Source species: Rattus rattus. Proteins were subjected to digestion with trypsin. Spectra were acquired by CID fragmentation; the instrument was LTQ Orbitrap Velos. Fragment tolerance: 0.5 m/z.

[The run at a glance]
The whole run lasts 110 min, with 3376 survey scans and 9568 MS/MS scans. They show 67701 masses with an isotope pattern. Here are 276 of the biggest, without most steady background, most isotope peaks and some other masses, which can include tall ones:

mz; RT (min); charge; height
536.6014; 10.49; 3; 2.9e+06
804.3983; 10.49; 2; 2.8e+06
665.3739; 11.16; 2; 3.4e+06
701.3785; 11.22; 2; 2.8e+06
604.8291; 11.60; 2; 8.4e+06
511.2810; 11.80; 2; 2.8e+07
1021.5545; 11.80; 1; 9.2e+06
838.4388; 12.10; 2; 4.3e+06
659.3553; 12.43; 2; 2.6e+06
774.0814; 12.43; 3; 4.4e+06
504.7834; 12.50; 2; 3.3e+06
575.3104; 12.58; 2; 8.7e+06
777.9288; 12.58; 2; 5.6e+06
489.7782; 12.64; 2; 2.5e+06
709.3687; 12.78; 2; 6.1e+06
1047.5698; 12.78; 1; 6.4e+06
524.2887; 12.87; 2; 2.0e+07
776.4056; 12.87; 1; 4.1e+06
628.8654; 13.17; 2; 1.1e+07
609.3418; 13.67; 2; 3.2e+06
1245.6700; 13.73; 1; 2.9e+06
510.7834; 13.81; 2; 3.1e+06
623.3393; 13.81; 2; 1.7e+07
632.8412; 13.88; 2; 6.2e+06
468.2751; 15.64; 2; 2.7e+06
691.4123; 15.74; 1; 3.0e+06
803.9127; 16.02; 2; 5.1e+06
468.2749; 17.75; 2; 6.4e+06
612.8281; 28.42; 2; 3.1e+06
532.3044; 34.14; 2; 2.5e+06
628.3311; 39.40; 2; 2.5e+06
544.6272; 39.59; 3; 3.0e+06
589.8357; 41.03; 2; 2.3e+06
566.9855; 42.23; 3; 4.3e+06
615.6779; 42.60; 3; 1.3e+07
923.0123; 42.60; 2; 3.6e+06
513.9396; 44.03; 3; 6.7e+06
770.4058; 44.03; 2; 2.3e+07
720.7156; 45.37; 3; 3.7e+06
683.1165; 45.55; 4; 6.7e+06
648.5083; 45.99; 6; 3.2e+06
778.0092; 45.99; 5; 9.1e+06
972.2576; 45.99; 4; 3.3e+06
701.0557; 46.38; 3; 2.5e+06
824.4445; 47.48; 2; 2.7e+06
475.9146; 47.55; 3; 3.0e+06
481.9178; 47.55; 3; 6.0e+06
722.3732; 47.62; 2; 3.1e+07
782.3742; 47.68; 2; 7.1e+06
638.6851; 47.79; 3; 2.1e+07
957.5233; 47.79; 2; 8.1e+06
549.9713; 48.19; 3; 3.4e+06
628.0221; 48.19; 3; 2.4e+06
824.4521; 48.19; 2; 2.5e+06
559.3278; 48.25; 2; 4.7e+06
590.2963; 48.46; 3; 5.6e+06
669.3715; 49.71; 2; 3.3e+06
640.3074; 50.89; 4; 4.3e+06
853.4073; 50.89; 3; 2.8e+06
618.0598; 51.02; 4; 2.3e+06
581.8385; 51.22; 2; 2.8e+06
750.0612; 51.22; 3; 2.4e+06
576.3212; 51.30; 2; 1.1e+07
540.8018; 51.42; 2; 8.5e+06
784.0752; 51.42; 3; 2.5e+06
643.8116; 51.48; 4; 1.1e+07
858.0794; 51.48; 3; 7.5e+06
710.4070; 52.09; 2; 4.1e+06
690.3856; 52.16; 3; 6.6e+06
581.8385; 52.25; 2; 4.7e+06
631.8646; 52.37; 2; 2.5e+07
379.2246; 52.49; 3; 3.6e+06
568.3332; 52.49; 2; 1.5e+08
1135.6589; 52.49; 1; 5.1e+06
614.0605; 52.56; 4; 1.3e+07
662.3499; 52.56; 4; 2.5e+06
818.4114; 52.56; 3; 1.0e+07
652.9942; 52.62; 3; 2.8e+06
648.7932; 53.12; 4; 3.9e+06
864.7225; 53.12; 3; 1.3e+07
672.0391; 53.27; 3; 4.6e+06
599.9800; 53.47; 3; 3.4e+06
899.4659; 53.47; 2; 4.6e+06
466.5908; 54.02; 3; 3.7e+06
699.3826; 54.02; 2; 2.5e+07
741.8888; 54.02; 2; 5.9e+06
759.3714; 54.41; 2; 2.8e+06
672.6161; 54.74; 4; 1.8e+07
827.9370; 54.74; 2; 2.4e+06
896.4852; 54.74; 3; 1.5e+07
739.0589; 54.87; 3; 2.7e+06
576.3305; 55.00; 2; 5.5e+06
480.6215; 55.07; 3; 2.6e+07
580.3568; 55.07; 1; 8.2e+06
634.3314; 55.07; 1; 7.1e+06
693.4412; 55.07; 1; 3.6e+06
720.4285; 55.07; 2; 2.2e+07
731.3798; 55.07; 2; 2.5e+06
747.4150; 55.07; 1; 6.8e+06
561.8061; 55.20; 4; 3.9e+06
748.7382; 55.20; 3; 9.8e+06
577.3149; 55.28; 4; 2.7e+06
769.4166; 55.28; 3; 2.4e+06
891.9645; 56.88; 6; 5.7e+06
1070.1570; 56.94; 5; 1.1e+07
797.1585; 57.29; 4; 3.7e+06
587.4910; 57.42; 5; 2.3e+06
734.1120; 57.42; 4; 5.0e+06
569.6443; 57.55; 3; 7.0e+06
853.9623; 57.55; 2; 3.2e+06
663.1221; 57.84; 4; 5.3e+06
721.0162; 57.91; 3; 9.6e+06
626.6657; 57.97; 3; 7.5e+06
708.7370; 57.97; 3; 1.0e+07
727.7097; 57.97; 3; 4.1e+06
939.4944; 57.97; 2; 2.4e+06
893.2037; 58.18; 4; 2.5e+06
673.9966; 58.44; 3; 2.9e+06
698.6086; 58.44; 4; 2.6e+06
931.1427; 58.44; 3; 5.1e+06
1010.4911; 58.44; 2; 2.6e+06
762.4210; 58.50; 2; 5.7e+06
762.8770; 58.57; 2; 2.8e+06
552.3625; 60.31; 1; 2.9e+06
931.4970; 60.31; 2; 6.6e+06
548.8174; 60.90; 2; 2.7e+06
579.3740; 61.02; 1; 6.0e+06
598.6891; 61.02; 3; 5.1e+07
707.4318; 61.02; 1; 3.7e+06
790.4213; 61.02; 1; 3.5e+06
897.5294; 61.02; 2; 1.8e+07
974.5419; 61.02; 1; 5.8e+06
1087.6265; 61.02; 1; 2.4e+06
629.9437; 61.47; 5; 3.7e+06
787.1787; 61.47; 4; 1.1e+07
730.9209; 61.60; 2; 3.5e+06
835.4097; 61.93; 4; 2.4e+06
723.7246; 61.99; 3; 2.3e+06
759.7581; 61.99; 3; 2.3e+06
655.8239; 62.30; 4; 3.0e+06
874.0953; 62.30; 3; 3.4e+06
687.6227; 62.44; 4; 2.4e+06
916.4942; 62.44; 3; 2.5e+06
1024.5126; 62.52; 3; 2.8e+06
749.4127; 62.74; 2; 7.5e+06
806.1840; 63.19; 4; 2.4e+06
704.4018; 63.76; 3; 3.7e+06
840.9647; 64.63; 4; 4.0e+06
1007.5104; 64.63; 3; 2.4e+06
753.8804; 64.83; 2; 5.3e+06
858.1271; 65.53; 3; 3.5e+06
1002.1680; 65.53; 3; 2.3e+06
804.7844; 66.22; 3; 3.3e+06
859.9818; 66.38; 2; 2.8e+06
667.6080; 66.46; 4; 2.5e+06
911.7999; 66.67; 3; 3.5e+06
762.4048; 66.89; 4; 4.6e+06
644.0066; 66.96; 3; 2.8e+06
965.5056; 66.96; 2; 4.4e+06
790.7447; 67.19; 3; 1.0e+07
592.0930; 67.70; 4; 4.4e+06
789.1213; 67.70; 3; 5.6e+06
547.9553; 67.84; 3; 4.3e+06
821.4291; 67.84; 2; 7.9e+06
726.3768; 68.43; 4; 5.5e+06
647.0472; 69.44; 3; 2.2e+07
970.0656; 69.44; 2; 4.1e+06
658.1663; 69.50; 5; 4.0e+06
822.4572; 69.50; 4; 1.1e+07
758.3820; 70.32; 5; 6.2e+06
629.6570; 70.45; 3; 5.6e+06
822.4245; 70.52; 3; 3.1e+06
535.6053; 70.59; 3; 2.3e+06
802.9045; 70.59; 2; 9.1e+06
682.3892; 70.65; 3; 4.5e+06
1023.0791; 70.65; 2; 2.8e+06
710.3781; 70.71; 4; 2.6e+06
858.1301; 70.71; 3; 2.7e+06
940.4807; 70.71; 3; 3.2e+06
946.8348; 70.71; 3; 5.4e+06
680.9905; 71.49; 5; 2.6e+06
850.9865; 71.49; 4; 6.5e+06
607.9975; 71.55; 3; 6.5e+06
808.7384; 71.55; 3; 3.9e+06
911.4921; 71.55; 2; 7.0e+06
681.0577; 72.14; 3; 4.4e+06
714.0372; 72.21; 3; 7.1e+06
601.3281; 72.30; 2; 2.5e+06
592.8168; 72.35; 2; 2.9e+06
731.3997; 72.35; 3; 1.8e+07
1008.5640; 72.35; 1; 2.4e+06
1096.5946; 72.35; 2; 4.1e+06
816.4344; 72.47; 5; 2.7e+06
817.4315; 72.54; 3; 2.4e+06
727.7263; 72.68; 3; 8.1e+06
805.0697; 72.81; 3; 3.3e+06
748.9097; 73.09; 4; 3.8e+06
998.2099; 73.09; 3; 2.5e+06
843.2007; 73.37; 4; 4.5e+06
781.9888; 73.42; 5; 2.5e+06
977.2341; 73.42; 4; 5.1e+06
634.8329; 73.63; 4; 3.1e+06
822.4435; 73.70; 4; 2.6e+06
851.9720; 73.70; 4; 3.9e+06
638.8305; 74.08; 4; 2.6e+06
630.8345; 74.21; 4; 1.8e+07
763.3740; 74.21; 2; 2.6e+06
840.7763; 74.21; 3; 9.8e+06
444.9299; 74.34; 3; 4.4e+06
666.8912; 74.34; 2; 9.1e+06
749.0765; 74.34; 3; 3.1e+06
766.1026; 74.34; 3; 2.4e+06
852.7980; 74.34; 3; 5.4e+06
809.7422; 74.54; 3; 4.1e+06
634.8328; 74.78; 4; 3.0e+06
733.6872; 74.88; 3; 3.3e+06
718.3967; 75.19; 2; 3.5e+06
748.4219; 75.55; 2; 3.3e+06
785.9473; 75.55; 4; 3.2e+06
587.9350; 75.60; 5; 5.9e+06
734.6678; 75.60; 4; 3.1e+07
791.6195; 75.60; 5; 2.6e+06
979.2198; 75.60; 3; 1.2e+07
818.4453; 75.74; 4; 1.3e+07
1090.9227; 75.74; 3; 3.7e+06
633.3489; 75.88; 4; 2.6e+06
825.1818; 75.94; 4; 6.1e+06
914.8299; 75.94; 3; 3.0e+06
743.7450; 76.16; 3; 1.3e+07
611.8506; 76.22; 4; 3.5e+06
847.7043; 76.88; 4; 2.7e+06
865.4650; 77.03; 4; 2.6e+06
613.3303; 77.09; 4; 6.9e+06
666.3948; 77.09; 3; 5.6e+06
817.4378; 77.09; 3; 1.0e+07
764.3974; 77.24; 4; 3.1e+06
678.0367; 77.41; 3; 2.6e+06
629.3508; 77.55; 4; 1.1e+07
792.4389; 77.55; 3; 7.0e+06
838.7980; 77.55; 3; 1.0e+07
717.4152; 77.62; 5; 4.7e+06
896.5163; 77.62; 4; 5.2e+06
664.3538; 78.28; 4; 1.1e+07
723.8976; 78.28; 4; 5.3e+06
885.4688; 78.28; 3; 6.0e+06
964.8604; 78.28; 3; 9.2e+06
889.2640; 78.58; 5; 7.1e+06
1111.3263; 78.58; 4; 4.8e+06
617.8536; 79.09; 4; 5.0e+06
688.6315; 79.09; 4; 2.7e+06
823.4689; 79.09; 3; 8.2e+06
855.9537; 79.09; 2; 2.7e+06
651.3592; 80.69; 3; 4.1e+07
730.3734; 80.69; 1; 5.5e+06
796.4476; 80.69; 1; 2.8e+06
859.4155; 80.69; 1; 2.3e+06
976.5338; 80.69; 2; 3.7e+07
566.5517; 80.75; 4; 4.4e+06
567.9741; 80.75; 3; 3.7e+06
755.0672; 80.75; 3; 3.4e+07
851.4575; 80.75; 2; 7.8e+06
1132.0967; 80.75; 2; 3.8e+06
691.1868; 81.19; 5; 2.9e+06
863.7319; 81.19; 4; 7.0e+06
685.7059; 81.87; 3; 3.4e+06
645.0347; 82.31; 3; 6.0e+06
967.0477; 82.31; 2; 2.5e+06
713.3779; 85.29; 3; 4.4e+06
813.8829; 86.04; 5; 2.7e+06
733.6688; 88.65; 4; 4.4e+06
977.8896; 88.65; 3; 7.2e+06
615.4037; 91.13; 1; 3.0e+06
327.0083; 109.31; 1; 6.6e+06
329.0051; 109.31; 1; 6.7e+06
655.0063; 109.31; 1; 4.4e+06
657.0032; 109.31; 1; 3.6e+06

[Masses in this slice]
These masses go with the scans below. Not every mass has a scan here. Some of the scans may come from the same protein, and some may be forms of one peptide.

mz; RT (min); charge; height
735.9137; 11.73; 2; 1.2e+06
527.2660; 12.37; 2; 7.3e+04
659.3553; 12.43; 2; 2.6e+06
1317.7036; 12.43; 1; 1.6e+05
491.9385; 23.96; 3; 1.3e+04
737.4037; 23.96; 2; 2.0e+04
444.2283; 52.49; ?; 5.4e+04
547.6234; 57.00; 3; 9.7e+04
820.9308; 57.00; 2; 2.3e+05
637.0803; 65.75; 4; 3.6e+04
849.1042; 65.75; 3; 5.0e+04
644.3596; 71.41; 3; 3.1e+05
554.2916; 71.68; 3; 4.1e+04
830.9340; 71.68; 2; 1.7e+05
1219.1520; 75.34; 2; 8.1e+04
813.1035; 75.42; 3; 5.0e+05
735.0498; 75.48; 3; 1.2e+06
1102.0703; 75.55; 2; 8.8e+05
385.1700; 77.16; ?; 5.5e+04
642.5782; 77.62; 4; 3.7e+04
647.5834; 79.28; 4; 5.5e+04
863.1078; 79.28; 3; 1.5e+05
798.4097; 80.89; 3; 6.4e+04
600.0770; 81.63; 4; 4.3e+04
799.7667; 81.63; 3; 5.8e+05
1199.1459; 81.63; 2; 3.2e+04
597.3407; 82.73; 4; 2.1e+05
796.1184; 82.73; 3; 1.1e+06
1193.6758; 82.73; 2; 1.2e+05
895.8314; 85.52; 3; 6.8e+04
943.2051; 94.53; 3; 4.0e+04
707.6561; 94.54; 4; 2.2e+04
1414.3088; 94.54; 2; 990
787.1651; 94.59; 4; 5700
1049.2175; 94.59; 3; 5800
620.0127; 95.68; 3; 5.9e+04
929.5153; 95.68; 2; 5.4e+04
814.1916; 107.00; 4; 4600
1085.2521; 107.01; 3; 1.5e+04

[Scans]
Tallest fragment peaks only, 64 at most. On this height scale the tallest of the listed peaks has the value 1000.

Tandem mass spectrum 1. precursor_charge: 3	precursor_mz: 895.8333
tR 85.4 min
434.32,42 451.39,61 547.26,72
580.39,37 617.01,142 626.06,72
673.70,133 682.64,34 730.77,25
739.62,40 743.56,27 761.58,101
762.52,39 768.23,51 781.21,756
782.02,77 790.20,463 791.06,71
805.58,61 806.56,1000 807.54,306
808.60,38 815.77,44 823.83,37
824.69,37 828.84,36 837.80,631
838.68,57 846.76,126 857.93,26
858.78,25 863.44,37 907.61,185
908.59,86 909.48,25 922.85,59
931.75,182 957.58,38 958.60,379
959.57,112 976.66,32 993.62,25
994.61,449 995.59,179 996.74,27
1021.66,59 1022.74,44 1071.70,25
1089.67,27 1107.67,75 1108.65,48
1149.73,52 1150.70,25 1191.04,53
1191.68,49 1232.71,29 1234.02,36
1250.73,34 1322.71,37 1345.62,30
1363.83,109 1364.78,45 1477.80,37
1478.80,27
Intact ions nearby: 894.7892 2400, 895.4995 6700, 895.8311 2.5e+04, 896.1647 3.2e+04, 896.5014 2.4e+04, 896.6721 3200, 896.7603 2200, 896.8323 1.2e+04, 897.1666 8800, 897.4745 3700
Peptide: (itraq8)-EITLLM(ox)QTLNTLSTPEEK(itraq8)
Est. probability: 0.99
Lower-ranked matches: none
Fragment assignments:
y4	806.56
b11-H2O²⁺	781.21
b12-H2O²⁺	837.80
b11²⁺	790.20
y6	994.61
y4+i	807.54
y5	907.61
b14-H2O²⁺	931.75
y6+i	995.59
b9-H2O²⁺	673.70
b12²⁺	846.76
b9	1363.83
b4	761.58
y5+i	908.59
y7	1107.67
y1	451.39
b6	1021.66
b7	1149.73
y8-NH3	1191.68
y7+i	1108.65
b9+i	1364.78
b6+i	1022.74
b10²⁺	739.62
b4+i	762.52
y2	580.39
b10	1477.80
y9	1322.71
b9²⁺	682.64
b8	1250.73
y6-H2O	976.66
b8-H2O	1232.71
b4-H2O	743.56
b10+i	1478.80
y7-H2O	1089.67
a6	993.62
b7+i	1150.70

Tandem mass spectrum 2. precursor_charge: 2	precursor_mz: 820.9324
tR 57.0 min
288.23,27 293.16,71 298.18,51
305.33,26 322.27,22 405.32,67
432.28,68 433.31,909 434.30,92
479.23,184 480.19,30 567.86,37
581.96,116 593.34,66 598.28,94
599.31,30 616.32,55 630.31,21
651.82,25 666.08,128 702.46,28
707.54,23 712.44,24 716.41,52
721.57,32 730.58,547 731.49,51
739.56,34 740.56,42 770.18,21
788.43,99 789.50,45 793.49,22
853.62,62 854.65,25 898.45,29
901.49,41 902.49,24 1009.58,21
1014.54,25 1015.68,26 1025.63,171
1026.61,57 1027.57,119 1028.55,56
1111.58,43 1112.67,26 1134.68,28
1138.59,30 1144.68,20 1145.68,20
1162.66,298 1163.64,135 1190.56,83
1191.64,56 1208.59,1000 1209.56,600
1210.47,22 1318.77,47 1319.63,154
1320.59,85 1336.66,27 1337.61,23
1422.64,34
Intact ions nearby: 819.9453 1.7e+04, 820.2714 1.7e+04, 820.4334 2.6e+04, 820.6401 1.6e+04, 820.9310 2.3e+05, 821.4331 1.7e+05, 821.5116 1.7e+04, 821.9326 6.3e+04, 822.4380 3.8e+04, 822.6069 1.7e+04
Peptide: (itraq8)-QPPLLGDHPAEY
Est. probability: 0.99
Lower-ranked matches: none
Fragment assignments:
y11	1208.59
b1	433.31
y11+i	1209.56
b11²⁺	730.58
b8	1162.66
y4	479.23
b7	1025.63
b8+i	1163.64
b10²⁺	666.08
b8²⁺	581.96
y7	788.43
y5-H2O	598.28
b1+i	434.30
y11-H2O	1190.56
y2-H2O	293.16
a1	405.32
b5	853.62
b7+i	1026.61
y11-H2O+i	1191.64
y5	616.32
y7+i	789.50
y10	1111.58
b4	740.56
y8	901.49
y5-H2O+i	599.31
y4+i	480.19
a8	1134.68
y10+i	1112.67
y9	1014.54
b5+i	854.65
y8+i	902.49
a4	712.44
b8-H2O	1144.68

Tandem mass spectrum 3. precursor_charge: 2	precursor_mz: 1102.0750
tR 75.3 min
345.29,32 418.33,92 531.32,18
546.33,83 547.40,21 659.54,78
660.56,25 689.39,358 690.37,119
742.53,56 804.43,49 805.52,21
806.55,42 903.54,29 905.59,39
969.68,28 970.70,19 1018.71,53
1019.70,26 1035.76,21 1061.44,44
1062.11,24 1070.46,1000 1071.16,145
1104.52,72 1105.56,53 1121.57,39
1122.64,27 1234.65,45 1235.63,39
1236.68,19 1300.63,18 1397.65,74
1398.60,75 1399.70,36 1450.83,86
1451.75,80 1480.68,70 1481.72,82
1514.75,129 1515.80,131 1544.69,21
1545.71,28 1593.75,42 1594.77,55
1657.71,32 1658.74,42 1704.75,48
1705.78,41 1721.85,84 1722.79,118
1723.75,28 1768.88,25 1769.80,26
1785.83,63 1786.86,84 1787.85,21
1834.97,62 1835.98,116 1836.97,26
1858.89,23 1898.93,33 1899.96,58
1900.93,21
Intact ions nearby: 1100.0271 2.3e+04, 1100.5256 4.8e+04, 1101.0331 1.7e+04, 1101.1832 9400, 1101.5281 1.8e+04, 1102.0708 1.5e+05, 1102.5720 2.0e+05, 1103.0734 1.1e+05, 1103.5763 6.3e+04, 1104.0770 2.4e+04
Peptide: (itraq8)-IQLM(ox)YIW(diox)VDGTGEGLR
Est. probability: 0.90
Lower-ranked matches: none
Fragment assignments:
y7	689.39
b9+i	1515.80
b9	1514.75
y7+i	690.37
b1	418.33
y15+i	1786.86
b2	546.33
b3	659.54
y12+i	1398.60
y12	1397.65
y10-NH3	1104.52
y15	1785.83
y10-NH3+i	1105.56
y8	804.43
y11	1234.65
b4	806.55
y10	1121.57
y11+i	1235.63
b8	1399.70
b14-NH3	1898.93
y3	345.29
y14	1657.71
y9	903.54
y10+i	1122.64
y15-NH3+i	1769.80
y15-NH3	1768.88
b3+i	660.56
b13	1858.89
y8+i	805.52
b2+i	547.40
y13	1544.69
b7	1300.63
y5	531.32

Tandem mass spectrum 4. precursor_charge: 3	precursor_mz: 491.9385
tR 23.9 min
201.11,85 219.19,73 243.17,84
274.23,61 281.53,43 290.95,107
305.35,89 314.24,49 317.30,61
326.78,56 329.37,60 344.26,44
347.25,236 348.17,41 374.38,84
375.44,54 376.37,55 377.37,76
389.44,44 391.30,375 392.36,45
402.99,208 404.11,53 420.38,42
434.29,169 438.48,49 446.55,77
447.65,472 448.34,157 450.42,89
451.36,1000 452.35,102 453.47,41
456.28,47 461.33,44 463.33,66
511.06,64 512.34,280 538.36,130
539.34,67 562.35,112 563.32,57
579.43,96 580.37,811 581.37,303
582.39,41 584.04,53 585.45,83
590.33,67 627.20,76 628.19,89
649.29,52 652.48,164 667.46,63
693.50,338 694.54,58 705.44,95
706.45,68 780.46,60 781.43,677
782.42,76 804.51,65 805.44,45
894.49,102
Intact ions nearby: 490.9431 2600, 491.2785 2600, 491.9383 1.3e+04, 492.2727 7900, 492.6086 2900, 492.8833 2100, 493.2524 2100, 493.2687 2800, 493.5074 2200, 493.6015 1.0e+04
Peptide: (itraq8)-EM(ox)AELEK(itraq8)
Est. probability: 0.99
Lower-ranked matches: none
Fragment assignments:
y1	451.36
y2	580.37
b4	781.43
y5²⁺ or b5²⁺	447.65
b4²⁺	391.30
y3	693.50
y3²⁺	347.25
y4-H2O²⁺	402.99
b1	434.29
b3	652.48
y2-H2O	562.35
y2²⁺	290.95
b5	894.49
y1+i	452.35
b4+i	782.42
y4-H2O	804.51
y3+i	694.54

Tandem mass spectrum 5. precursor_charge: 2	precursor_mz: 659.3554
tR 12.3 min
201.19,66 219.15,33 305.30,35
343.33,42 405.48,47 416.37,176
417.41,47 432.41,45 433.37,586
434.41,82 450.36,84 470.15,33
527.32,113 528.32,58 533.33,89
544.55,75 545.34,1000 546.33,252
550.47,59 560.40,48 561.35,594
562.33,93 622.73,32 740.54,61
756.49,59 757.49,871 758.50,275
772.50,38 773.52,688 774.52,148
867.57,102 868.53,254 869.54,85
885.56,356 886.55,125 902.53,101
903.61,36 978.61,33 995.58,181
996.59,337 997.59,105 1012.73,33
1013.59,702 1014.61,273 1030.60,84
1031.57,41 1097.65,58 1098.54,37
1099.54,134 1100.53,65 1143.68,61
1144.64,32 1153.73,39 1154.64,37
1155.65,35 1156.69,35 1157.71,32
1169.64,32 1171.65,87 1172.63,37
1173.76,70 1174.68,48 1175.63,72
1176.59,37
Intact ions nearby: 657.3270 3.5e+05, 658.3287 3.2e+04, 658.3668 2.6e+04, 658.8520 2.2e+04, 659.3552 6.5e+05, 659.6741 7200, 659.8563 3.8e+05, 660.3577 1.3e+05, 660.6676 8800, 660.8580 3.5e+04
Peptide: (itraq8)-QQPDEQLR
Est. probability: 0.99
Lower-ranked matches: none
Fragment assignments:
y4	545.34
y6	757.49
b6-NH3	1013.59
b4	773.52
b2	561.35
b1	433.37
y7	885.56
y6+i	758.50
b6-NH3+i	1014.61
y7-NH3	868.53
y4+i	546.33
y3	416.37
b4+i	774.52
y7+i	886.55
y4-H2O	527.32
y7-H2O	867.57
b5	902.53
b2+i	562.33
a2	533.33
y7-NH3+i	869.54
b6	1030.60
b1+i	434.41
b7	1143.68
y6-NH3	740.54
b4-NH3	756.49
y3+i	417.41
a1	405.48
b6+i	1031.57
b5+i	903.61
b6-H2O	1012.73
b7+i	1144.64

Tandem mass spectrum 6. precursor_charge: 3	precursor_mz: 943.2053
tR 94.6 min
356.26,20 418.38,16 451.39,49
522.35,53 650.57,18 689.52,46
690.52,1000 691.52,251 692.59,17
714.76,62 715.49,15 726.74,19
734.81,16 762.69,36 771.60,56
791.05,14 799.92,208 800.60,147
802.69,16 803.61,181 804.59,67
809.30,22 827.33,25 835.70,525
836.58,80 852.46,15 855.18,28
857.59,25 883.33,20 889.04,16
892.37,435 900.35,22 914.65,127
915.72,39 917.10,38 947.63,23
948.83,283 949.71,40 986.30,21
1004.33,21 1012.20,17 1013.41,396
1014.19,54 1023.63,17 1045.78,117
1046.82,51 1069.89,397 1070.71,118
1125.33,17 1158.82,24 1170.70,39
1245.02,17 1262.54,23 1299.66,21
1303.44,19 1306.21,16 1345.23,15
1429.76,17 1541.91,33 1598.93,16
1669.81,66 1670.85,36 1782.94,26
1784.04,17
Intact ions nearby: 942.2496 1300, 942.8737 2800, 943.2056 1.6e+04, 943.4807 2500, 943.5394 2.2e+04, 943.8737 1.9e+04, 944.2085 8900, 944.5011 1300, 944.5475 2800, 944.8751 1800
Peptide: (itraq8)-LYNNITFEELGALLEIPAAK(itraq8)
Est. probability: 0.99
Lower-ranked matches: none
Fragment assignments:
y4	690.52
b12²⁺	835.70
b13²⁺	892.37
b16²⁺	1069.89
b15²⁺	1013.41
b14²⁺	948.83
y4+i	691.52
b11²⁺	799.92
y5	803.61
y6-H2O	914.65
y7	1045.78
y5+i	804.59
b12	1669.81
b10²⁺	771.60
y2	522.35
y7+i	1046.82
y1	451.39
y6-H2O+i	915.72
b7	1170.70
b10-H2O²⁺	762.69
b12+i	1670.85
b10	1541.91
b13	1782.94
y8	1158.82
b15-H2O²⁺	1004.33
b8	1299.66
b6	1023.63
b13+i	1784.04
b11	1598.93
b1	418.38

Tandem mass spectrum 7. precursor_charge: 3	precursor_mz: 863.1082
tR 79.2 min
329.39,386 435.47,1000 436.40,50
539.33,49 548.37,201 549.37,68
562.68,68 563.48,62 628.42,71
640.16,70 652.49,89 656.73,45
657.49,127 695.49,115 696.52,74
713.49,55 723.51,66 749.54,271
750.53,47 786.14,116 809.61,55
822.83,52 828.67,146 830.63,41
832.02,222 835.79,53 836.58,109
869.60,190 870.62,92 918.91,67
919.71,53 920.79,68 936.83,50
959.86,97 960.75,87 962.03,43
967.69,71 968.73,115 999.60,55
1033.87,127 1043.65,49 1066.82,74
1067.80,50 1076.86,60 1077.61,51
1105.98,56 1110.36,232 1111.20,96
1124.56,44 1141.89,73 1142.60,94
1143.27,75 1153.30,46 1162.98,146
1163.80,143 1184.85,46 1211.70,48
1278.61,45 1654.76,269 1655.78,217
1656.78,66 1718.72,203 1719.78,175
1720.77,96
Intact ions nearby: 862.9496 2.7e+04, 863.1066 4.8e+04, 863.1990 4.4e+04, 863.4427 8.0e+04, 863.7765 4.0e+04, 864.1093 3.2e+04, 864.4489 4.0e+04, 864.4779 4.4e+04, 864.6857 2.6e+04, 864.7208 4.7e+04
Peptide: (itraq8)-SFIAEFM(ox)ESLQDPDLNVRR
Est. probability: 0.90
Lower-ranked matches: none
Fragment assignments:
y7²⁺	435.47
y5²⁺	329.39
b12	1718.72
y7	869.60
b12+i	1719.78
y5	657.49
y13-H2O²⁺	786.14
y16²⁺	968.73
a4	695.49
y16-H2O²⁺ or y16-NH3²⁺	959.86
y7+i	870.62
b3	652.49
y8-NH3	967.69
b4	723.51
b6	999.60
b2	539.33

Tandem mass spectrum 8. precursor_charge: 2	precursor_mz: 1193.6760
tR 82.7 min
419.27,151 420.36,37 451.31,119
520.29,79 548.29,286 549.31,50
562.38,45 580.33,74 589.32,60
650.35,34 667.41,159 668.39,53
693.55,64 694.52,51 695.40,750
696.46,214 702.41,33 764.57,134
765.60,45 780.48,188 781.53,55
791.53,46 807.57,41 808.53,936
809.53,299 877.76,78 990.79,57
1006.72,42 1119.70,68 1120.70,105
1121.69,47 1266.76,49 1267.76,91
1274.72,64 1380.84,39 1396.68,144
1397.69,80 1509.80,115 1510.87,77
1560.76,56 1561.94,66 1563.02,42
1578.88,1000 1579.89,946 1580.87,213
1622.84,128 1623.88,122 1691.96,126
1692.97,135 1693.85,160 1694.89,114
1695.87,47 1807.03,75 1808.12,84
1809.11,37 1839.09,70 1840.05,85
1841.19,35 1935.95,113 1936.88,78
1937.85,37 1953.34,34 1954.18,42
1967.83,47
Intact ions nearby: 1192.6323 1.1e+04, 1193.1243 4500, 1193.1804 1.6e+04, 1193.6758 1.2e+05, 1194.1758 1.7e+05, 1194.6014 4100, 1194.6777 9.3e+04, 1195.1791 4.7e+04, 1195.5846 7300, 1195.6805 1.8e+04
Peptide: (itraq8)-NEFIPTNFEILALEK(itraq8)
Est. probability: 0.99
Lower-ranked matches: none
Fragment assignments:
y11	1578.88
y11+i	1579.89
b4	808.53
b3	695.40
b4+i	809.53
b2	548.29
b3+i	696.46
a4	780.48
b12	1693.85
a3	667.41
b1	419.27
b9	1396.68
y12+i	1692.97
y4	764.57
b11	1622.84
y12	1691.96
b11+i	1623.88
y1	451.31
b10	1509.80
b12+i	1694.89
b14	1935.95
b7	1120.70
b8	1267.76
y13+i	1840.05
b13+i	1808.12
b9+i	1397.69
a2	520.29
y5	877.76
b14+i	1936.88
b10+i	1510.87
b13	1807.03
y2	580.33
y13	1839.09
y7	1119.70
y11-NH3	1561.94
y3	693.55
y6	990.79
b2+i	549.31
y8	1266.76
b7+i	1121.69
b4-NH3	791.53
y2-H2O	562.38
y4+i	765.60
b6	1006.72
y11-NH3+i	1563.02
y9	1380.84
b1+i	420.36

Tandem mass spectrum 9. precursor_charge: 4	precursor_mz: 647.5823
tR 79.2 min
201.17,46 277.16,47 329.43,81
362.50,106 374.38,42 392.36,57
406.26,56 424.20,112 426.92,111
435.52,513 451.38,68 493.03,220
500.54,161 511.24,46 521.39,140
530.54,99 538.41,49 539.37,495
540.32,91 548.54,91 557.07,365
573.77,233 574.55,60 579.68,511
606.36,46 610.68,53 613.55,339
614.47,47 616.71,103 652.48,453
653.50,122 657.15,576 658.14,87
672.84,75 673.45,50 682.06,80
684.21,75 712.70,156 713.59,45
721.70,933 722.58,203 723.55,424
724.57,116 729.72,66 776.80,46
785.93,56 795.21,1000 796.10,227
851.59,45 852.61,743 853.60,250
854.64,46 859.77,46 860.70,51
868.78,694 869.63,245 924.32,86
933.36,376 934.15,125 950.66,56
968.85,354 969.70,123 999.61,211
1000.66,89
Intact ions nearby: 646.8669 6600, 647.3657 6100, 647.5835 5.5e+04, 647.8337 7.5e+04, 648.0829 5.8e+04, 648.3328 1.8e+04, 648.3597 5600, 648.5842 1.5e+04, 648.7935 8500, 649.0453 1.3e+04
The same neutral mass as scan 7, in a different charge state and at about the same time. Shared peaks include scan 7's b2, b3, b4, b6, y5²⁺, y7²⁺ and y16²⁺.
Peptide: (itraq8)-SFIAEFM(ox)ESLQDPDLNVRR
Est. probability: 0.99
Lower-ranked matches: none
Fragment assignments:
y13²⁺	795.21
y12²⁺	721.70
b5	852.61
y14²⁺	868.78
y11²⁺	657.15
y7²⁺	435.52
y14³⁺	579.68
b2	539.37
b3	652.48
b4	723.55
y15²⁺	933.36
y9²⁺	557.07
y16²⁺	968.85
y10²⁺	613.55
b5+i	853.60
y8²⁺	493.03
b6	999.61
b6²⁺	500.54
b2-H2O	521.39
b3+i	653.50
b4+i	724.57
b4²⁺	362.50
y13³⁺	530.54
b2+i	540.32
b6+i	1000.66
y5²⁺	329.43
b9²⁺	682.06
b1	392.36
y13-H2O²⁺	785.93

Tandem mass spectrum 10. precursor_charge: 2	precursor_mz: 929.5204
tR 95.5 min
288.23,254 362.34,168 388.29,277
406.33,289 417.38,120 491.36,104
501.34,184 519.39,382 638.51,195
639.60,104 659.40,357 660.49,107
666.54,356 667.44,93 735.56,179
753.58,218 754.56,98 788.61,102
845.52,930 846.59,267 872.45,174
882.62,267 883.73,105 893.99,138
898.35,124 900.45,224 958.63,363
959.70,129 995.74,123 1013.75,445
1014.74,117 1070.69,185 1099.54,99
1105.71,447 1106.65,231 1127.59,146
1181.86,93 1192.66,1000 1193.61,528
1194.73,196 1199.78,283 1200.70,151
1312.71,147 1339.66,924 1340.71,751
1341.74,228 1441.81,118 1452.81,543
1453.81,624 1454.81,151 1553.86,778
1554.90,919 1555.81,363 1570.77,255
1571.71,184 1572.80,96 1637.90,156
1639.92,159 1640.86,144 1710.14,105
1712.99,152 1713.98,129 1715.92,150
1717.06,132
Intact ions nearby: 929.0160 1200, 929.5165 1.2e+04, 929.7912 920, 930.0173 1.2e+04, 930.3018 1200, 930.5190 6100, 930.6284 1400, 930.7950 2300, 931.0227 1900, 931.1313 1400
Peptide: (itraq8)-TLFSFLGEIEELR
Est. probability: 0.90
Lower-ranked matches: none
Fragment assignments:
y10	1192.66
y7	845.52
y11	1339.66
y11+i	1340.71
y12	1452.81
y10+i	1193.61
y9	1105.71
b6	1013.75
b2	519.39
y8	958.63
y5	659.40
b3	666.54
b1	406.33
b8	1199.78
y7+i	846.59
b5-H2O	882.62
b11	1570.77
y2	288.23
y9+i	1106.65
b5	900.45
b4	753.58
a3	638.51
b7	1070.69
b2-H2O	501.34
b11+i	1571.71
b4-H2O	735.56
b8+i	1200.70
b9	1312.71
y8+i	959.70
b6-H2O	995.74
y3	417.38
b10	1441.81
b6+i	1014.74
y5+i	660.49
b5-H2O+i	883.73
a2	491.36
y6	788.61
b4+i	754.56
b3+i	667.44

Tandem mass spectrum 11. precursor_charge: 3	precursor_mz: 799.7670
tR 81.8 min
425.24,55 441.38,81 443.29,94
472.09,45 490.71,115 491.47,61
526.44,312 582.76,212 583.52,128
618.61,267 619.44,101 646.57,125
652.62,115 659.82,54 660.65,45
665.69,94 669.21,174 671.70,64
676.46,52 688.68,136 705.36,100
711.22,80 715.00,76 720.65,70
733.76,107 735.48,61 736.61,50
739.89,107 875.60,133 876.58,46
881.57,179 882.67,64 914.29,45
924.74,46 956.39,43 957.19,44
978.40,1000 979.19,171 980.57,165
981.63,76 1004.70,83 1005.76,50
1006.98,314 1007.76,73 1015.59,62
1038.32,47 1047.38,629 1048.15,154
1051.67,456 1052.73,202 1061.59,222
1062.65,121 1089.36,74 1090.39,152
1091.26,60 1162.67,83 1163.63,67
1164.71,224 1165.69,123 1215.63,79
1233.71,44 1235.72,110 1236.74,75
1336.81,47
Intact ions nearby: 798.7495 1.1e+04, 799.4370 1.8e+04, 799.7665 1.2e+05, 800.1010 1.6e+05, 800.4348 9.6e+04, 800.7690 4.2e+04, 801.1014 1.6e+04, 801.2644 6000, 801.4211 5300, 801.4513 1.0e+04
Peptide: (itraq8)-TVDNFVALATGEK(itraq8)GFGY
Est. probability: 0.99
Lower-ranked matches: none
Fragment assignments:
b13²⁺	978.40
b7	1051.67
b14²⁺	1006.98
b7²⁺	526.44
b9²⁺	618.61
b8	1164.71
y7	1061.59
b8²⁺	582.76
b7+i	1052.73
b5	881.57
b10²⁺	669.21
b6	980.57
y5	875.60
b8+i	1165.69
y7+i	1062.65
b9	1235.72
y4	443.29
y8	1162.67
y6	1004.70
b5²⁺	441.38
y9-H2O	1215.63
b6+i	981.63
b9+i	1236.74
y8+i	1163.63
b5+i	882.67
y4-H2O	425.24
y6+i	1005.76
b10	1336.81
y5+i	876.58
y9	1233.71

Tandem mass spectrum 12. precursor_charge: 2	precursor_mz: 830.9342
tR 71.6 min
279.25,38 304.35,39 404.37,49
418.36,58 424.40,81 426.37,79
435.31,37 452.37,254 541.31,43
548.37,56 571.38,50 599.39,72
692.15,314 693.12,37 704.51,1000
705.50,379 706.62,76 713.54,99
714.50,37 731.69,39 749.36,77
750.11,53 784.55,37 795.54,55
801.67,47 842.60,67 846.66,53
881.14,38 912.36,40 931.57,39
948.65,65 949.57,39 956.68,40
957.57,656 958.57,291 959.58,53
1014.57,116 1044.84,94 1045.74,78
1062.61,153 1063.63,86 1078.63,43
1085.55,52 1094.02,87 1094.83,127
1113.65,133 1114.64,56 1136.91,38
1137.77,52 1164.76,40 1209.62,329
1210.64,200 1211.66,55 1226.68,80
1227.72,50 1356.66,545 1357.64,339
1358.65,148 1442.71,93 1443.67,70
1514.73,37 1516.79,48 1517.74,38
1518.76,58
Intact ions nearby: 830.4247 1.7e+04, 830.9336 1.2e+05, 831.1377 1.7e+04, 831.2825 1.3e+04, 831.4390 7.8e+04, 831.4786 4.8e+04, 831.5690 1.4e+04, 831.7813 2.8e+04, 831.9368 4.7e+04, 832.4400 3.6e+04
Peptide: (itraq8)-FFNEDGVIRPY
Est. probability: 0.99
Lower-ranked matches: none
Fragment assignments:
y6	704.51
b5	957.57
y6+i	705.50
y10	1209.62
b9²⁺	692.15
b5+i	958.57
b1	452.37
y10+i	1210.64
y9	1062.61
b7	1113.65
b6	1014.57
b3	713.54
y9+i	1063.63
a1	424.40
b8	1226.68
b2	599.39
b4	842.60
y8	948.65
y3-NH3	418.36
y4	548.37
b7+i	1114.64
b8+i	1227.72
a2	571.38
y8+i	949.57
y8-NH3	931.57
y2	279.25
y3	435.31
b3+i	714.50

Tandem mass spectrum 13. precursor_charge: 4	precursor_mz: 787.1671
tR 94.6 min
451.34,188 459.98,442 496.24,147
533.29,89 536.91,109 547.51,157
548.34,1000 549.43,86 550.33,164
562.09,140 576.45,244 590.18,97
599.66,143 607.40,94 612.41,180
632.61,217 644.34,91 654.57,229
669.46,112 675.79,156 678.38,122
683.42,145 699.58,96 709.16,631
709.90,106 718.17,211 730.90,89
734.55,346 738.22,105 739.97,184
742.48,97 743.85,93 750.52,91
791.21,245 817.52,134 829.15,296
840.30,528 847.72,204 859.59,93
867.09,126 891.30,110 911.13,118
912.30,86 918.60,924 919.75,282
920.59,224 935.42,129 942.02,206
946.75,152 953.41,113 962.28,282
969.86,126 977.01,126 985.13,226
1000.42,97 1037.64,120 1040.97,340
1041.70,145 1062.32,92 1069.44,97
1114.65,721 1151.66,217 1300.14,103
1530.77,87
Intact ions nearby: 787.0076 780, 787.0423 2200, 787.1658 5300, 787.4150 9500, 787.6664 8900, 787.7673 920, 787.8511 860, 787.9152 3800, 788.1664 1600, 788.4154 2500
Peptide: (itraq8)-SPQELYELTSLIC(cam)ELM(ox)PC(cam)LPK(itraq8)
Est. probability: 0.99
Lower-ranked matches: none
Fragment assignments:
y2	548.34
y5	918.60
b16²⁺	1114.65
b12²⁺	840.30
y5²⁺	459.98
y9²⁺	734.55
b15²⁺	1040.97
y5+i	919.75
y10²⁺	791.21
y8²⁺	654.57
b7	1151.66
y11²⁺	847.72
y1	451.34
b13-H2O²⁺	911.13
y12²⁺	891.30
b5	859.59
y6²⁺	533.29
y2+i	549.43

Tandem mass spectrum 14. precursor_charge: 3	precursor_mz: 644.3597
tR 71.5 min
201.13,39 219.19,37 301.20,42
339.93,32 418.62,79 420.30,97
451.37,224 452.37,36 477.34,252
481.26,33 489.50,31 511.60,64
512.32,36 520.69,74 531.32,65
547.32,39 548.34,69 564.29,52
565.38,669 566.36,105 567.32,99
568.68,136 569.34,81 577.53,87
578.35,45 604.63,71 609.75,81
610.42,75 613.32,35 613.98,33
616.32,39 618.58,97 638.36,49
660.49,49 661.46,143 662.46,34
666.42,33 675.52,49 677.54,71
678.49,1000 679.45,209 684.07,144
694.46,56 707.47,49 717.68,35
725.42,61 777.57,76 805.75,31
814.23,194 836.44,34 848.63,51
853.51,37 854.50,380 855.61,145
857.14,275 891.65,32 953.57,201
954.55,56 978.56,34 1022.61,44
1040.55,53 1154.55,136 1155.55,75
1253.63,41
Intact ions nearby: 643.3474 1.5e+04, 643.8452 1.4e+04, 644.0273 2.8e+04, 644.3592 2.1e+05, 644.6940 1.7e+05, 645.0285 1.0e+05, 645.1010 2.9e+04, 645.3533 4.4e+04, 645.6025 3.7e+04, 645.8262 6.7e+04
Peptide: (itraq8)-DFASEVSNVLNK(itraq8)
Est. probability: 0.99
Lower-ranked matches: none
Fragment assignments:
y3	678.49
y2	565.38
b5	854.50
b6²⁺	477.34
y1	451.37
y3+i	679.45
b6	953.57
b5+i	855.61
b10²⁺	684.07
y3-NH3	661.46
b8	1154.55
b8-H2O²⁺	568.68
y2+i	566.36
b9-H2O²⁺	618.58
b1	420.30
y4	777.57
b8+i	1155.55
a3	610.42
y2-NH3	548.34
b4	725.42
b6+i	954.55
b7	1040.55
b4-H2O	707.47
y3-H2O	660.49
b9	1253.63
y1+i	452.37
y3-NH3+i	662.46
y6	978.56
b5-H2O	836.44
y3²⁺	339.93
y5	891.65

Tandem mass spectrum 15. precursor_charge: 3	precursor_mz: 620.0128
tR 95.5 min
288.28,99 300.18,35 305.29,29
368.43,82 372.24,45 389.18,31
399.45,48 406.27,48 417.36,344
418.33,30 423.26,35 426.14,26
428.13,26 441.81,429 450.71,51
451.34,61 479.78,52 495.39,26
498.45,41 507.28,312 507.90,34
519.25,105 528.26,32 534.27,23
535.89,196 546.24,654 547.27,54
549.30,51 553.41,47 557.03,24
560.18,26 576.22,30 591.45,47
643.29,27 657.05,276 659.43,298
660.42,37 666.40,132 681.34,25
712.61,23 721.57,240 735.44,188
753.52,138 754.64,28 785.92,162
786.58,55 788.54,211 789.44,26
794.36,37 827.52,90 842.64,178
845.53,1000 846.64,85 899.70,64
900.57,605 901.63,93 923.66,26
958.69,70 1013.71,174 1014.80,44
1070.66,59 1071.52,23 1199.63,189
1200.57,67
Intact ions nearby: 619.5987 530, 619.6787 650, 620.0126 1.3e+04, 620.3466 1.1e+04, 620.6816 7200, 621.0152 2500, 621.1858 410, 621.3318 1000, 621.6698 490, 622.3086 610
The same neutral mass as scan 10, at another charge and at about the same time. The peaks in common include scan 10's b7, b8, y2, y3, y5, y6, y7 and y8.
Peptide: (itraq8)-TLFSFLGEIEELR
Est. probability: 0.99
Lower-ranked matches: none
Fragment assignments:
y7	845.53
y4	546.24
b5	900.57
y3	417.36
b6²⁺	507.28
y5	659.43
b9²⁺	657.05
b10²⁺	721.57
y6	788.54
b7²⁺	535.89
b8	1199.63
b4-H2O	735.44
b12²⁺	842.64
b6	1013.71
b11²⁺	785.92
b4	753.52
b3	666.40
y2	288.28
b5+i	901.63
y7-H2O	827.52
y7+i	846.64
y8	958.69
b8+i	1200.57
b7	1070.66
y4+i	547.27
y8²⁺	479.78
b1	406.27
y9²⁺	553.41
b6+i	1014.80
y5+i	660.42
y7²⁺	423.26
y3+i	418.33
b4+i	754.64
y6+i	789.44
b7+i	1071.52

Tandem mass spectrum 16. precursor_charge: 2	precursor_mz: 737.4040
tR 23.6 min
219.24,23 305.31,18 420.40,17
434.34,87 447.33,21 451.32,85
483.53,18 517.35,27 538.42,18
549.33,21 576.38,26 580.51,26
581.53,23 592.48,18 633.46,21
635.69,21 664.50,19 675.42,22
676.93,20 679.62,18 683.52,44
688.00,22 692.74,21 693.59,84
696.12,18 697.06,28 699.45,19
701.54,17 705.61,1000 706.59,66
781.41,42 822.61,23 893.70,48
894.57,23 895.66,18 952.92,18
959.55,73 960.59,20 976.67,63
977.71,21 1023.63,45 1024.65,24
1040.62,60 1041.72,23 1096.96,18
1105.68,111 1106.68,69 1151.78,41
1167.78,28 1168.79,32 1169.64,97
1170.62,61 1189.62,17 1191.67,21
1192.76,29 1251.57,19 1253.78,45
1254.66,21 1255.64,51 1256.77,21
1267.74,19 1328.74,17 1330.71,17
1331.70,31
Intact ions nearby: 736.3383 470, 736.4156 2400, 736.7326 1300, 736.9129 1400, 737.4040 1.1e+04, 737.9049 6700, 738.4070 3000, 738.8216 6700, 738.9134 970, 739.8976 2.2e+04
The same neutral mass as scan 4, at another charge and at about the same time. Recurring here: that scan's b1, b4, y1, y2 and y3.
Peptide: (itraq8)-EM(ox)AELEK(itraq8)
Est. probability: 0.90
Lower-ranked matches: none
Fragment assignments:
b1	434.34
y1	451.32
y3	693.59
y6	1040.62
y5	893.70
b4	781.41
y2	580.51
y6+i	1041.72
y4	822.61
y3-H2O	675.42
y5²⁺	447.33

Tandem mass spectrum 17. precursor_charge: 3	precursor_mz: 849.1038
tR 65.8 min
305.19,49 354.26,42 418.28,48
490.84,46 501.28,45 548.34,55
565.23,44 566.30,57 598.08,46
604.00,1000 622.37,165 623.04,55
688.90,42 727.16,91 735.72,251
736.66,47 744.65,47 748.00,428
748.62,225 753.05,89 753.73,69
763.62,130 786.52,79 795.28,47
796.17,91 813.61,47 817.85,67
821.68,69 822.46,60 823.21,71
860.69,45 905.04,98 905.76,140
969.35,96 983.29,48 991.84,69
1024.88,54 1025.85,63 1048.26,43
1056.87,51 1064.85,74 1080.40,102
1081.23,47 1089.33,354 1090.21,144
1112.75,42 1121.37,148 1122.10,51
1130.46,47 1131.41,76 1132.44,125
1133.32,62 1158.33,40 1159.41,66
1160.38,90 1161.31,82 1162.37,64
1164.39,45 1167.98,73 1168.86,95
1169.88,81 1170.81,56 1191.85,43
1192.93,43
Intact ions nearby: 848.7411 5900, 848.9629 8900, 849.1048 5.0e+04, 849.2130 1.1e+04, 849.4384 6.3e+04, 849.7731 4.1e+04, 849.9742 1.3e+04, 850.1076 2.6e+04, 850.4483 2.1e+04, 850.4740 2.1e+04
Peptide: (ac)-M(ox)DLFGDLPEPERAPRPSAGK(itraq8)
Est. probability: 0.90
Lower-ranked matches: none
Fragment assignments:
y14³⁺	604.00
y18³⁺	748.00
y11²⁺	735.72
b5 or y9²⁺	622.37
y18²⁺	1121.37
y5	763.62
y14²⁺	905.04
y17²⁺	1064.85
b2	305.19
b3	418.28
b4	565.23

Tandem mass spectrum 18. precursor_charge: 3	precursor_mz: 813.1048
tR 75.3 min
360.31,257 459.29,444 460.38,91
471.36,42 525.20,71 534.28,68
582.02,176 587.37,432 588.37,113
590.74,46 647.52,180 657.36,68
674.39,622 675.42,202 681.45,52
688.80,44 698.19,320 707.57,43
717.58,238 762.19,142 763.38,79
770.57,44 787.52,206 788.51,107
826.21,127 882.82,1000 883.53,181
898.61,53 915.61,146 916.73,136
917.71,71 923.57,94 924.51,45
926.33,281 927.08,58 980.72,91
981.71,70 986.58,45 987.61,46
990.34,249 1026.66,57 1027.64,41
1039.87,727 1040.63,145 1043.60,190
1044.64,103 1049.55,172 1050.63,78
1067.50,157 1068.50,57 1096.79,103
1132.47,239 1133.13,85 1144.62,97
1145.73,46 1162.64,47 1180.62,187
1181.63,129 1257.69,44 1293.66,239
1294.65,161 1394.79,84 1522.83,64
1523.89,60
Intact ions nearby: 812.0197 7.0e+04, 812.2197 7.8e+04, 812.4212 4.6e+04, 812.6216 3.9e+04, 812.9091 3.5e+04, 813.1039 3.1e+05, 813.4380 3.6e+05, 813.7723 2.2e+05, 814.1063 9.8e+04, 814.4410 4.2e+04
Peptide: (itraq8)-GGDFLEGSIITGAQLSQVNAR
Est. probability: 0.99
Lower-ranked matches: none
Fragment assignments:
b15²⁺	882.82
b18²⁺	1039.87
y6	674.39
y4	459.29
y5	587.37
b11²⁺	698.19
b16²⁺	926.33
y3	360.31
b17²⁺	990.34
b10	1293.66
b20²⁺	1132.47
b12-H2O²⁺	717.58
y7	787.52
y6+i	675.42
y10	1043.60
b9	1180.62
b10²⁺	647.52
b8-H2O	1049.55
b10+i	1294.65
b8	1067.50
y8	915.61
b13²⁺	762.19
b9+i	1181.63
b14²⁺	826.21
y5+i	588.37
y7+i	788.51
b19²⁺	1096.79
y10+i	1044.64
y11	1144.62
b6	923.57
y4+i	460.38
b11	1394.79
b8-H2O+i	1050.63
b3	534.28
y6-NH3	657.36
b13	1522.83
b13+i	1523.89
b8+i	1068.50
y10-NH3	1026.66
b4	681.45
b9-H2O	1162.64
y11+i	1145.73
y9	986.58
b6+i	924.51
y12	1257.69
y10-NH3+i	1027.64

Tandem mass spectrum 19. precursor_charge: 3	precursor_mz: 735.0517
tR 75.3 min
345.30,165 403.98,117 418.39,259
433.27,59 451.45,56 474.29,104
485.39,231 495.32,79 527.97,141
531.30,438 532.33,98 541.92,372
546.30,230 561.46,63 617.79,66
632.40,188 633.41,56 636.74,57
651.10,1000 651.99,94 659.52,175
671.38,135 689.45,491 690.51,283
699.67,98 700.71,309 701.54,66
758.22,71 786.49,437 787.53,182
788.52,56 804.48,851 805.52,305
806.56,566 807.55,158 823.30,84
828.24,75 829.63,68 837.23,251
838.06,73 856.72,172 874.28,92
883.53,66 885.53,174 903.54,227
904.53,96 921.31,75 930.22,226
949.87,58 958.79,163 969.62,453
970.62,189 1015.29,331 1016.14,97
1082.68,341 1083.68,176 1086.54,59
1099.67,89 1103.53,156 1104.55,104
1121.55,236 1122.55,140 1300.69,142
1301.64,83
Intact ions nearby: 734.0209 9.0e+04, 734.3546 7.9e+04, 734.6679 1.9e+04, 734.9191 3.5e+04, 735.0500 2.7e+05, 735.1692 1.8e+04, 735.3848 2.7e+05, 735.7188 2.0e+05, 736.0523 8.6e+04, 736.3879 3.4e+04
The same neutral mass as scan 3, in a different charge state and at about the same time. Shared peaks include that scan's b4, b7, y3, y5, y7, y8, y9 and y10.
Peptide: (itraq8)-IQLM(ox)YIW(diox)VDGTGEGLR
Est. probability: 0.90
Lower-ranked matches: none
Fragment assignments:
b7²⁺	651.10
y8	804.48
b4	806.56
y7	689.45
b5	969.62
y5	531.30
b10²⁺	786.49
b6²⁺	541.92
b6	1082.68
b15²⁺	1015.29
b8²⁺	700.71
y8+i	805.52
y7+i	690.51
b1	418.39
b11²⁺	837.23
y10	1121.55
b5²⁺	485.39
b2	546.30
y9	903.54
b13²⁺	930.22
b5+i	970.62
y6	632.40
b6+i	1083.68
b3	659.52
b12-H2O²⁺	856.72
y3	345.30
b14²⁺	958.79
b4+i	807.55
y10-H2O	1103.53
b7	1300.69
y10+i	1122.55
y7-H2O	671.38
b4²⁺	403.98
y10-H2O+i	1104.55
y4	474.29
y5+i	532.33
y12²⁺	699.67
y9+i	904.53
b7+i	1301.64
b11-H2O²⁺	828.24
b9²⁺	758.22
y14²⁺	829.63
y11²⁺	617.79
y10²⁺	561.46
y6+i	633.41

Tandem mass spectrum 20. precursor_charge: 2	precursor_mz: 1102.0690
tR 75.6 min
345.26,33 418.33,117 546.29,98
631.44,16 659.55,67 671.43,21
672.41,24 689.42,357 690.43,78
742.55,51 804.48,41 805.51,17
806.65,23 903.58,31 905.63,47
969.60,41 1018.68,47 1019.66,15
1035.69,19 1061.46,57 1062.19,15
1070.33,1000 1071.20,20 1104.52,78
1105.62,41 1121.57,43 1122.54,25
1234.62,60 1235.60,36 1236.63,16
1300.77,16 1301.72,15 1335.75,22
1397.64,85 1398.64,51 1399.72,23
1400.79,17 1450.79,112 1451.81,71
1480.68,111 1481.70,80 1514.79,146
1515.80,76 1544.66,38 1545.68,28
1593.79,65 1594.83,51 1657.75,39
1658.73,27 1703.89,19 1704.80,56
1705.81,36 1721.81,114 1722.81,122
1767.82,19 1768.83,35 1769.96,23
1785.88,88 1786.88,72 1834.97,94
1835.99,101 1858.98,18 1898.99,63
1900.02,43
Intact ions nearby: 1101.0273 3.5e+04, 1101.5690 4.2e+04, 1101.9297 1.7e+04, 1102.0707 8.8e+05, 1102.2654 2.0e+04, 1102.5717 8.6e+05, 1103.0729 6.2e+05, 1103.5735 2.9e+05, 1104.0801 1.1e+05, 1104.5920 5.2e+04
The same neutral mass as scan 19, in a different charge state and at about the same time. The peaks in common include scan 19's b4, b5, b7, y3, y7, y8, y9 and y10.
Peptide: (itraq8)-IQLM(ox)YIW(diox)VDGTGEGLR
Est. probability: 0.90
Lower-ranked matches: none
Fragment assignments:
y7	689.42
b9	1514.79
b1	418.33
b2	546.29
y15	1785.88
y12	1397.64
y7+i	690.43
y10-NH3	1104.52
b9+i	1515.80
y15+i	1786.88
b3	659.55
b14-NH3	1898.99
y11	1234.62
y12+i	1398.64
b14-NH3+i	1900.02
y10	1121.57
y8	804.48
b5	969.60
y10-NH3+i	1105.62
y14	1657.75
y13	1544.66
y11+i	1235.60
y15-NH3	1768.83
y3	345.26
y9	903.58
y13+i	1545.68
y14+i	1658.73
y10+i	1122.54
y7-NH3	672.41
y15-NH3+i	1769.96
b4	806.65
y7-H2O	671.43
y15-H2O	1767.82
b13	1858.98
y8+i	805.51
a3	631.44
b7	1300.77
b7+i	1301.72

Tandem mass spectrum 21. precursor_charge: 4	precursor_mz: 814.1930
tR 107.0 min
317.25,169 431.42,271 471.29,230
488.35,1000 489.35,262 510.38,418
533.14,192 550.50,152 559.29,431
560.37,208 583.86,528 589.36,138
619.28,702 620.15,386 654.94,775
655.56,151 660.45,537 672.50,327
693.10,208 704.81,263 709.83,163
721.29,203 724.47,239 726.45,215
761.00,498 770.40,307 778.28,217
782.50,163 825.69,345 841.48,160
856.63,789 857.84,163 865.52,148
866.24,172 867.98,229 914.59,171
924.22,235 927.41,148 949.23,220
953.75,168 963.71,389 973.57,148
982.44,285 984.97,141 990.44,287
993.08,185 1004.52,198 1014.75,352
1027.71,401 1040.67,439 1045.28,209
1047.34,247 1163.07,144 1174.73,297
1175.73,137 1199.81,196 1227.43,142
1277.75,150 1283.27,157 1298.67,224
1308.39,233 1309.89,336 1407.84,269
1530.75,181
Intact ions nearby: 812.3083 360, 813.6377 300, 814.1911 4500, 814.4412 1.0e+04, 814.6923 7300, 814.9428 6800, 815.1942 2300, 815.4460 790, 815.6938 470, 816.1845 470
Peptide: (itraq8)-VGAGAPVYM(ox)AAVLEYLTAEILELAGNAAR
Est. probability: 0.99
Lower-ranked matches: none
Fragment assignments:
y5	488.35
b7	856.63
b11²⁺	654.94
b5	660.45
b9²⁺	583.86
b13²⁺	761.00
b18-H2O²⁺	1040.67
y6	559.29
b8²⁺	510.38
y10	1027.71
b16²⁺	963.71
b14²⁺	825.69
y7	672.50
y4	431.42
b12	1407.84
y5+i	489.35
y17²⁺	924.22
y5-NH3	471.29
y6+i	560.37
y22²⁺	1199.81
y9	914.59
y3	317.25
y18²⁺	973.57
b21²⁺	1227.43
b4	589.36

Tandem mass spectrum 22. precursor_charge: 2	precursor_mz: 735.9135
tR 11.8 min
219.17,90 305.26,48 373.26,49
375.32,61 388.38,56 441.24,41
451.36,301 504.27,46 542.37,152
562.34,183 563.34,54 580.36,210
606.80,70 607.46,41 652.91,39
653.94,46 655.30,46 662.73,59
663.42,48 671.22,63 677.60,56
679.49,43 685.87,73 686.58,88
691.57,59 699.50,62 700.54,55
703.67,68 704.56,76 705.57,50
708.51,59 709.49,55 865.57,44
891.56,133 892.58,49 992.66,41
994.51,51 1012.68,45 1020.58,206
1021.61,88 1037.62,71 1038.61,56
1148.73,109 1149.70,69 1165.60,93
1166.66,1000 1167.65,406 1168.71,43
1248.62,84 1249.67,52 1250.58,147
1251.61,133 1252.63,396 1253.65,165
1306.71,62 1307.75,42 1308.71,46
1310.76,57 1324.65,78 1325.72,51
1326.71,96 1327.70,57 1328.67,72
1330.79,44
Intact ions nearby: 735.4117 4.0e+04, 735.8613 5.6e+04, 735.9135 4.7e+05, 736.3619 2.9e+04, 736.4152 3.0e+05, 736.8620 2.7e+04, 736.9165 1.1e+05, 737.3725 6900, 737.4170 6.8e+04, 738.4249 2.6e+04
Peptide: unknown

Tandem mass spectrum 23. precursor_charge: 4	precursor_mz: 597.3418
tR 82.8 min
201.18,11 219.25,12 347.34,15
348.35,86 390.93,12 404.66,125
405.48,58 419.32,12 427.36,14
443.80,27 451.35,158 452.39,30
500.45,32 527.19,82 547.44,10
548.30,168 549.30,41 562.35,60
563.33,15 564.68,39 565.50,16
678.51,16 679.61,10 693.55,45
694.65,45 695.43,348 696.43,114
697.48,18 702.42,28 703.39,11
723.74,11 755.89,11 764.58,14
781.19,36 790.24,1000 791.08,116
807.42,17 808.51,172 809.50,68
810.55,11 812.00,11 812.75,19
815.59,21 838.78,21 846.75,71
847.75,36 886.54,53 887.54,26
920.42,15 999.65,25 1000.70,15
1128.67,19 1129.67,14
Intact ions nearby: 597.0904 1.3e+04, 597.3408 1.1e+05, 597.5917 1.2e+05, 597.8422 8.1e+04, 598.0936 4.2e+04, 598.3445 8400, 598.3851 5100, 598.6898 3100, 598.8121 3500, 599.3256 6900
The same neutral mass as scan 8, in a different charge state and at about the same time. Recurring here: that scan's b2, b3, b4, y1 and y3.
Peptide: (itraq8)-NEFIPTNFEILALEK(itraq8)
Est. probability: 0.99
Lower-ranked matches: none
Fragment assignments:
y11²⁺	790.24
b3	695.43
b4	808.51
b2	548.30
y1	451.35
b4²⁺	404.66
b3+i	696.43
b3²⁺	348.35
y12²⁺	846.75
b4+i	809.50
y2-H2O	562.35
y3	693.55
b2+i	549.30
y11-H2O²⁺	781.19
y1+i	452.39
y2-H2O+i	563.33

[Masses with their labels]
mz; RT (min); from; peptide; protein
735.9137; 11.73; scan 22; no label; -
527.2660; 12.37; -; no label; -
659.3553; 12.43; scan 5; (itraq8)-QQPDEQLR; Hnrnpl
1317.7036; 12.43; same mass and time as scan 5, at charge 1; (itraq8)-QQPDEQLR; Hnrnpl
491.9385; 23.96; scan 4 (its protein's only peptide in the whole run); (itraq8)-EM(ox)AELEK(itraq8); Commd5 (rests on one peptide)
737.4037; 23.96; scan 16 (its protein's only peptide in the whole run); (itraq8)-EM(ox)AELEK(itraq8); Commd5 (rests on one peptide)
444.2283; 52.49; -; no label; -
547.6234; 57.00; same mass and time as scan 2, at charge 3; (itraq8)-QPPLLGDHPAEY; Hnrnpl
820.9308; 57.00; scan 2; (itraq8)-QPPLLGDHPAEY; Hnrnpl
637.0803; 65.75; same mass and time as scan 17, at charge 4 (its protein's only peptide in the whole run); (ac)-M(ox)DLFGDLPEPERAPRPSAGK(itraq8); Ilkap (rests on one peptide)
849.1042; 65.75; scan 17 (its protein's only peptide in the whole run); (ac)-M(ox)DLFGDLPEPERAPRPSAGK(itraq8); Ilkap (rests on one peptide)
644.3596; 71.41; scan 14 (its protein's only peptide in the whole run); (itraq8)-DFASEVSNVLNK(itraq8); Stam (rests on one peptide)
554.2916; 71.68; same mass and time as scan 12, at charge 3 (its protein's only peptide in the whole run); (itraq8)-FFNEDGVIRPY; Vps13a (rests on one peptide)
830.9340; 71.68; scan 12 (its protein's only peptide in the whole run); (itraq8)-FFNEDGVIRPY; Vps13a (rests on one peptide)
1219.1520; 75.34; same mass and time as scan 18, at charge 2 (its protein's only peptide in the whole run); (itraq8)-GGDFLEGSIITGAQLSQVNAR; Acox1 (rests on one peptide)
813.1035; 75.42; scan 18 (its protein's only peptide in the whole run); (itraq8)-GGDFLEGSIITGAQLSQVNAR; Acox1 (rests on one peptide)
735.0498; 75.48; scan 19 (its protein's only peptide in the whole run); (itraq8)-IQLM(ox)YIW(diox)VDGTGEGLR; Glul (rests on one peptide)
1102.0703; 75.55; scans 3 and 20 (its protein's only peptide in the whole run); (itraq8)-IQLM(ox)YIW(diox)VDGTGEGLR; Glul (rests on one peptide)
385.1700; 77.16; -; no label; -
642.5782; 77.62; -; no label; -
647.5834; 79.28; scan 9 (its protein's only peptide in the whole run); (itraq8)-SFIAEFM(ox)ESLQDPDLNVRR; Cand2 (rests on one peptide)
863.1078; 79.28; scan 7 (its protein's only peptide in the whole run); (itraq8)-SFIAEFM(ox)ESLQDPDLNVRR; Cand2 (rests on one peptide)
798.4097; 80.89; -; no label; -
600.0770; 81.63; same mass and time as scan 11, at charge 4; (itraq8)-TVDNFVALATGEK(itraq8)GFGY; Ppib
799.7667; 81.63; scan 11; (itraq8)-TVDNFVALATGEK(itraq8)GFGY; Ppib
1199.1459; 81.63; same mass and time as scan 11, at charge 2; (itraq8)-TVDNFVALATGEK(itraq8)GFGY; Ppib
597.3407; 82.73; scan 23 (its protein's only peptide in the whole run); (itraq8)-NEFIPTNFEILALEK(itraq8); Ide (rests on one peptide)
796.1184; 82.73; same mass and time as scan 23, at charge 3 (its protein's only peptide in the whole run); (itraq8)-NEFIPTNFEILALEK(itraq8); Ide (rests on one peptide)
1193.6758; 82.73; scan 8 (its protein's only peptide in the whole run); (itraq8)-NEFIPTNFEILALEK(itraq8); Ide (rests on one peptide)
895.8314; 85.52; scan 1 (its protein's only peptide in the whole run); (itraq8)-EITLLM(ox)QTLNTLSTPEEK(itraq8); Txlna (rests on one peptide)
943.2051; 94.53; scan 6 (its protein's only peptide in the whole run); (itraq8)-LYNNITFEELGALLEIPAAK(itraq8); Cops4 (rests on one peptide)
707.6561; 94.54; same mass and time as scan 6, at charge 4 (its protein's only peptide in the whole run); (itraq8)-LYNNITFEELGALLEIPAAK(itraq8); Cops4 (rests on one peptide)
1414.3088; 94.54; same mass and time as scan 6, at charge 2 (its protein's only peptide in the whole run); (itraq8)-LYNNITFEELGALLEIPAAK(itraq8); Cops4 (rests on one peptide)
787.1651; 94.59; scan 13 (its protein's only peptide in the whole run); (itraq8)-SPQELYELTSLIC(cam)ELM(ox)PC(cam)LPK(itraq8); Trip12 (rests on one peptide)
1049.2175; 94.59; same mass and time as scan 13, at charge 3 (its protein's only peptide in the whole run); (itraq8)-SPQELYELTSLIC(cam)ELM(ox)PC(cam)LPK(itraq8); Trip12 (rests on one peptide)
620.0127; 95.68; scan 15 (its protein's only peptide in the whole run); (itraq8)-TLFSFLGEIEELR; Srek1 (rests on one peptide)
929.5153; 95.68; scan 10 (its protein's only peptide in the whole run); (itraq8)-TLFSFLGEIEELR; Srek1 (rests on one peptide)
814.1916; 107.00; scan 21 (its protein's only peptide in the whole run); (itraq8)-VGAGAPVYM(ox)AAVLEYLTAEILELAGNAAR; H2ac18 (rests on one peptide)
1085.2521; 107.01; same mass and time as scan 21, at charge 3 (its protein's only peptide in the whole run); (itraq8)-VGAGAPVYM(ox)AAVLEYLTAEILELAGNAAR; H2ac18 (rests on one peptide)

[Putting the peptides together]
- Scans 2 and 5: 2 peptides of Heterogeneous nuclear ribonucleoprotein L (Hnrnpl, F1LQ48, Rattus norvegicus). These scans cover residues 20-27 and 303-314 of its 623 residues.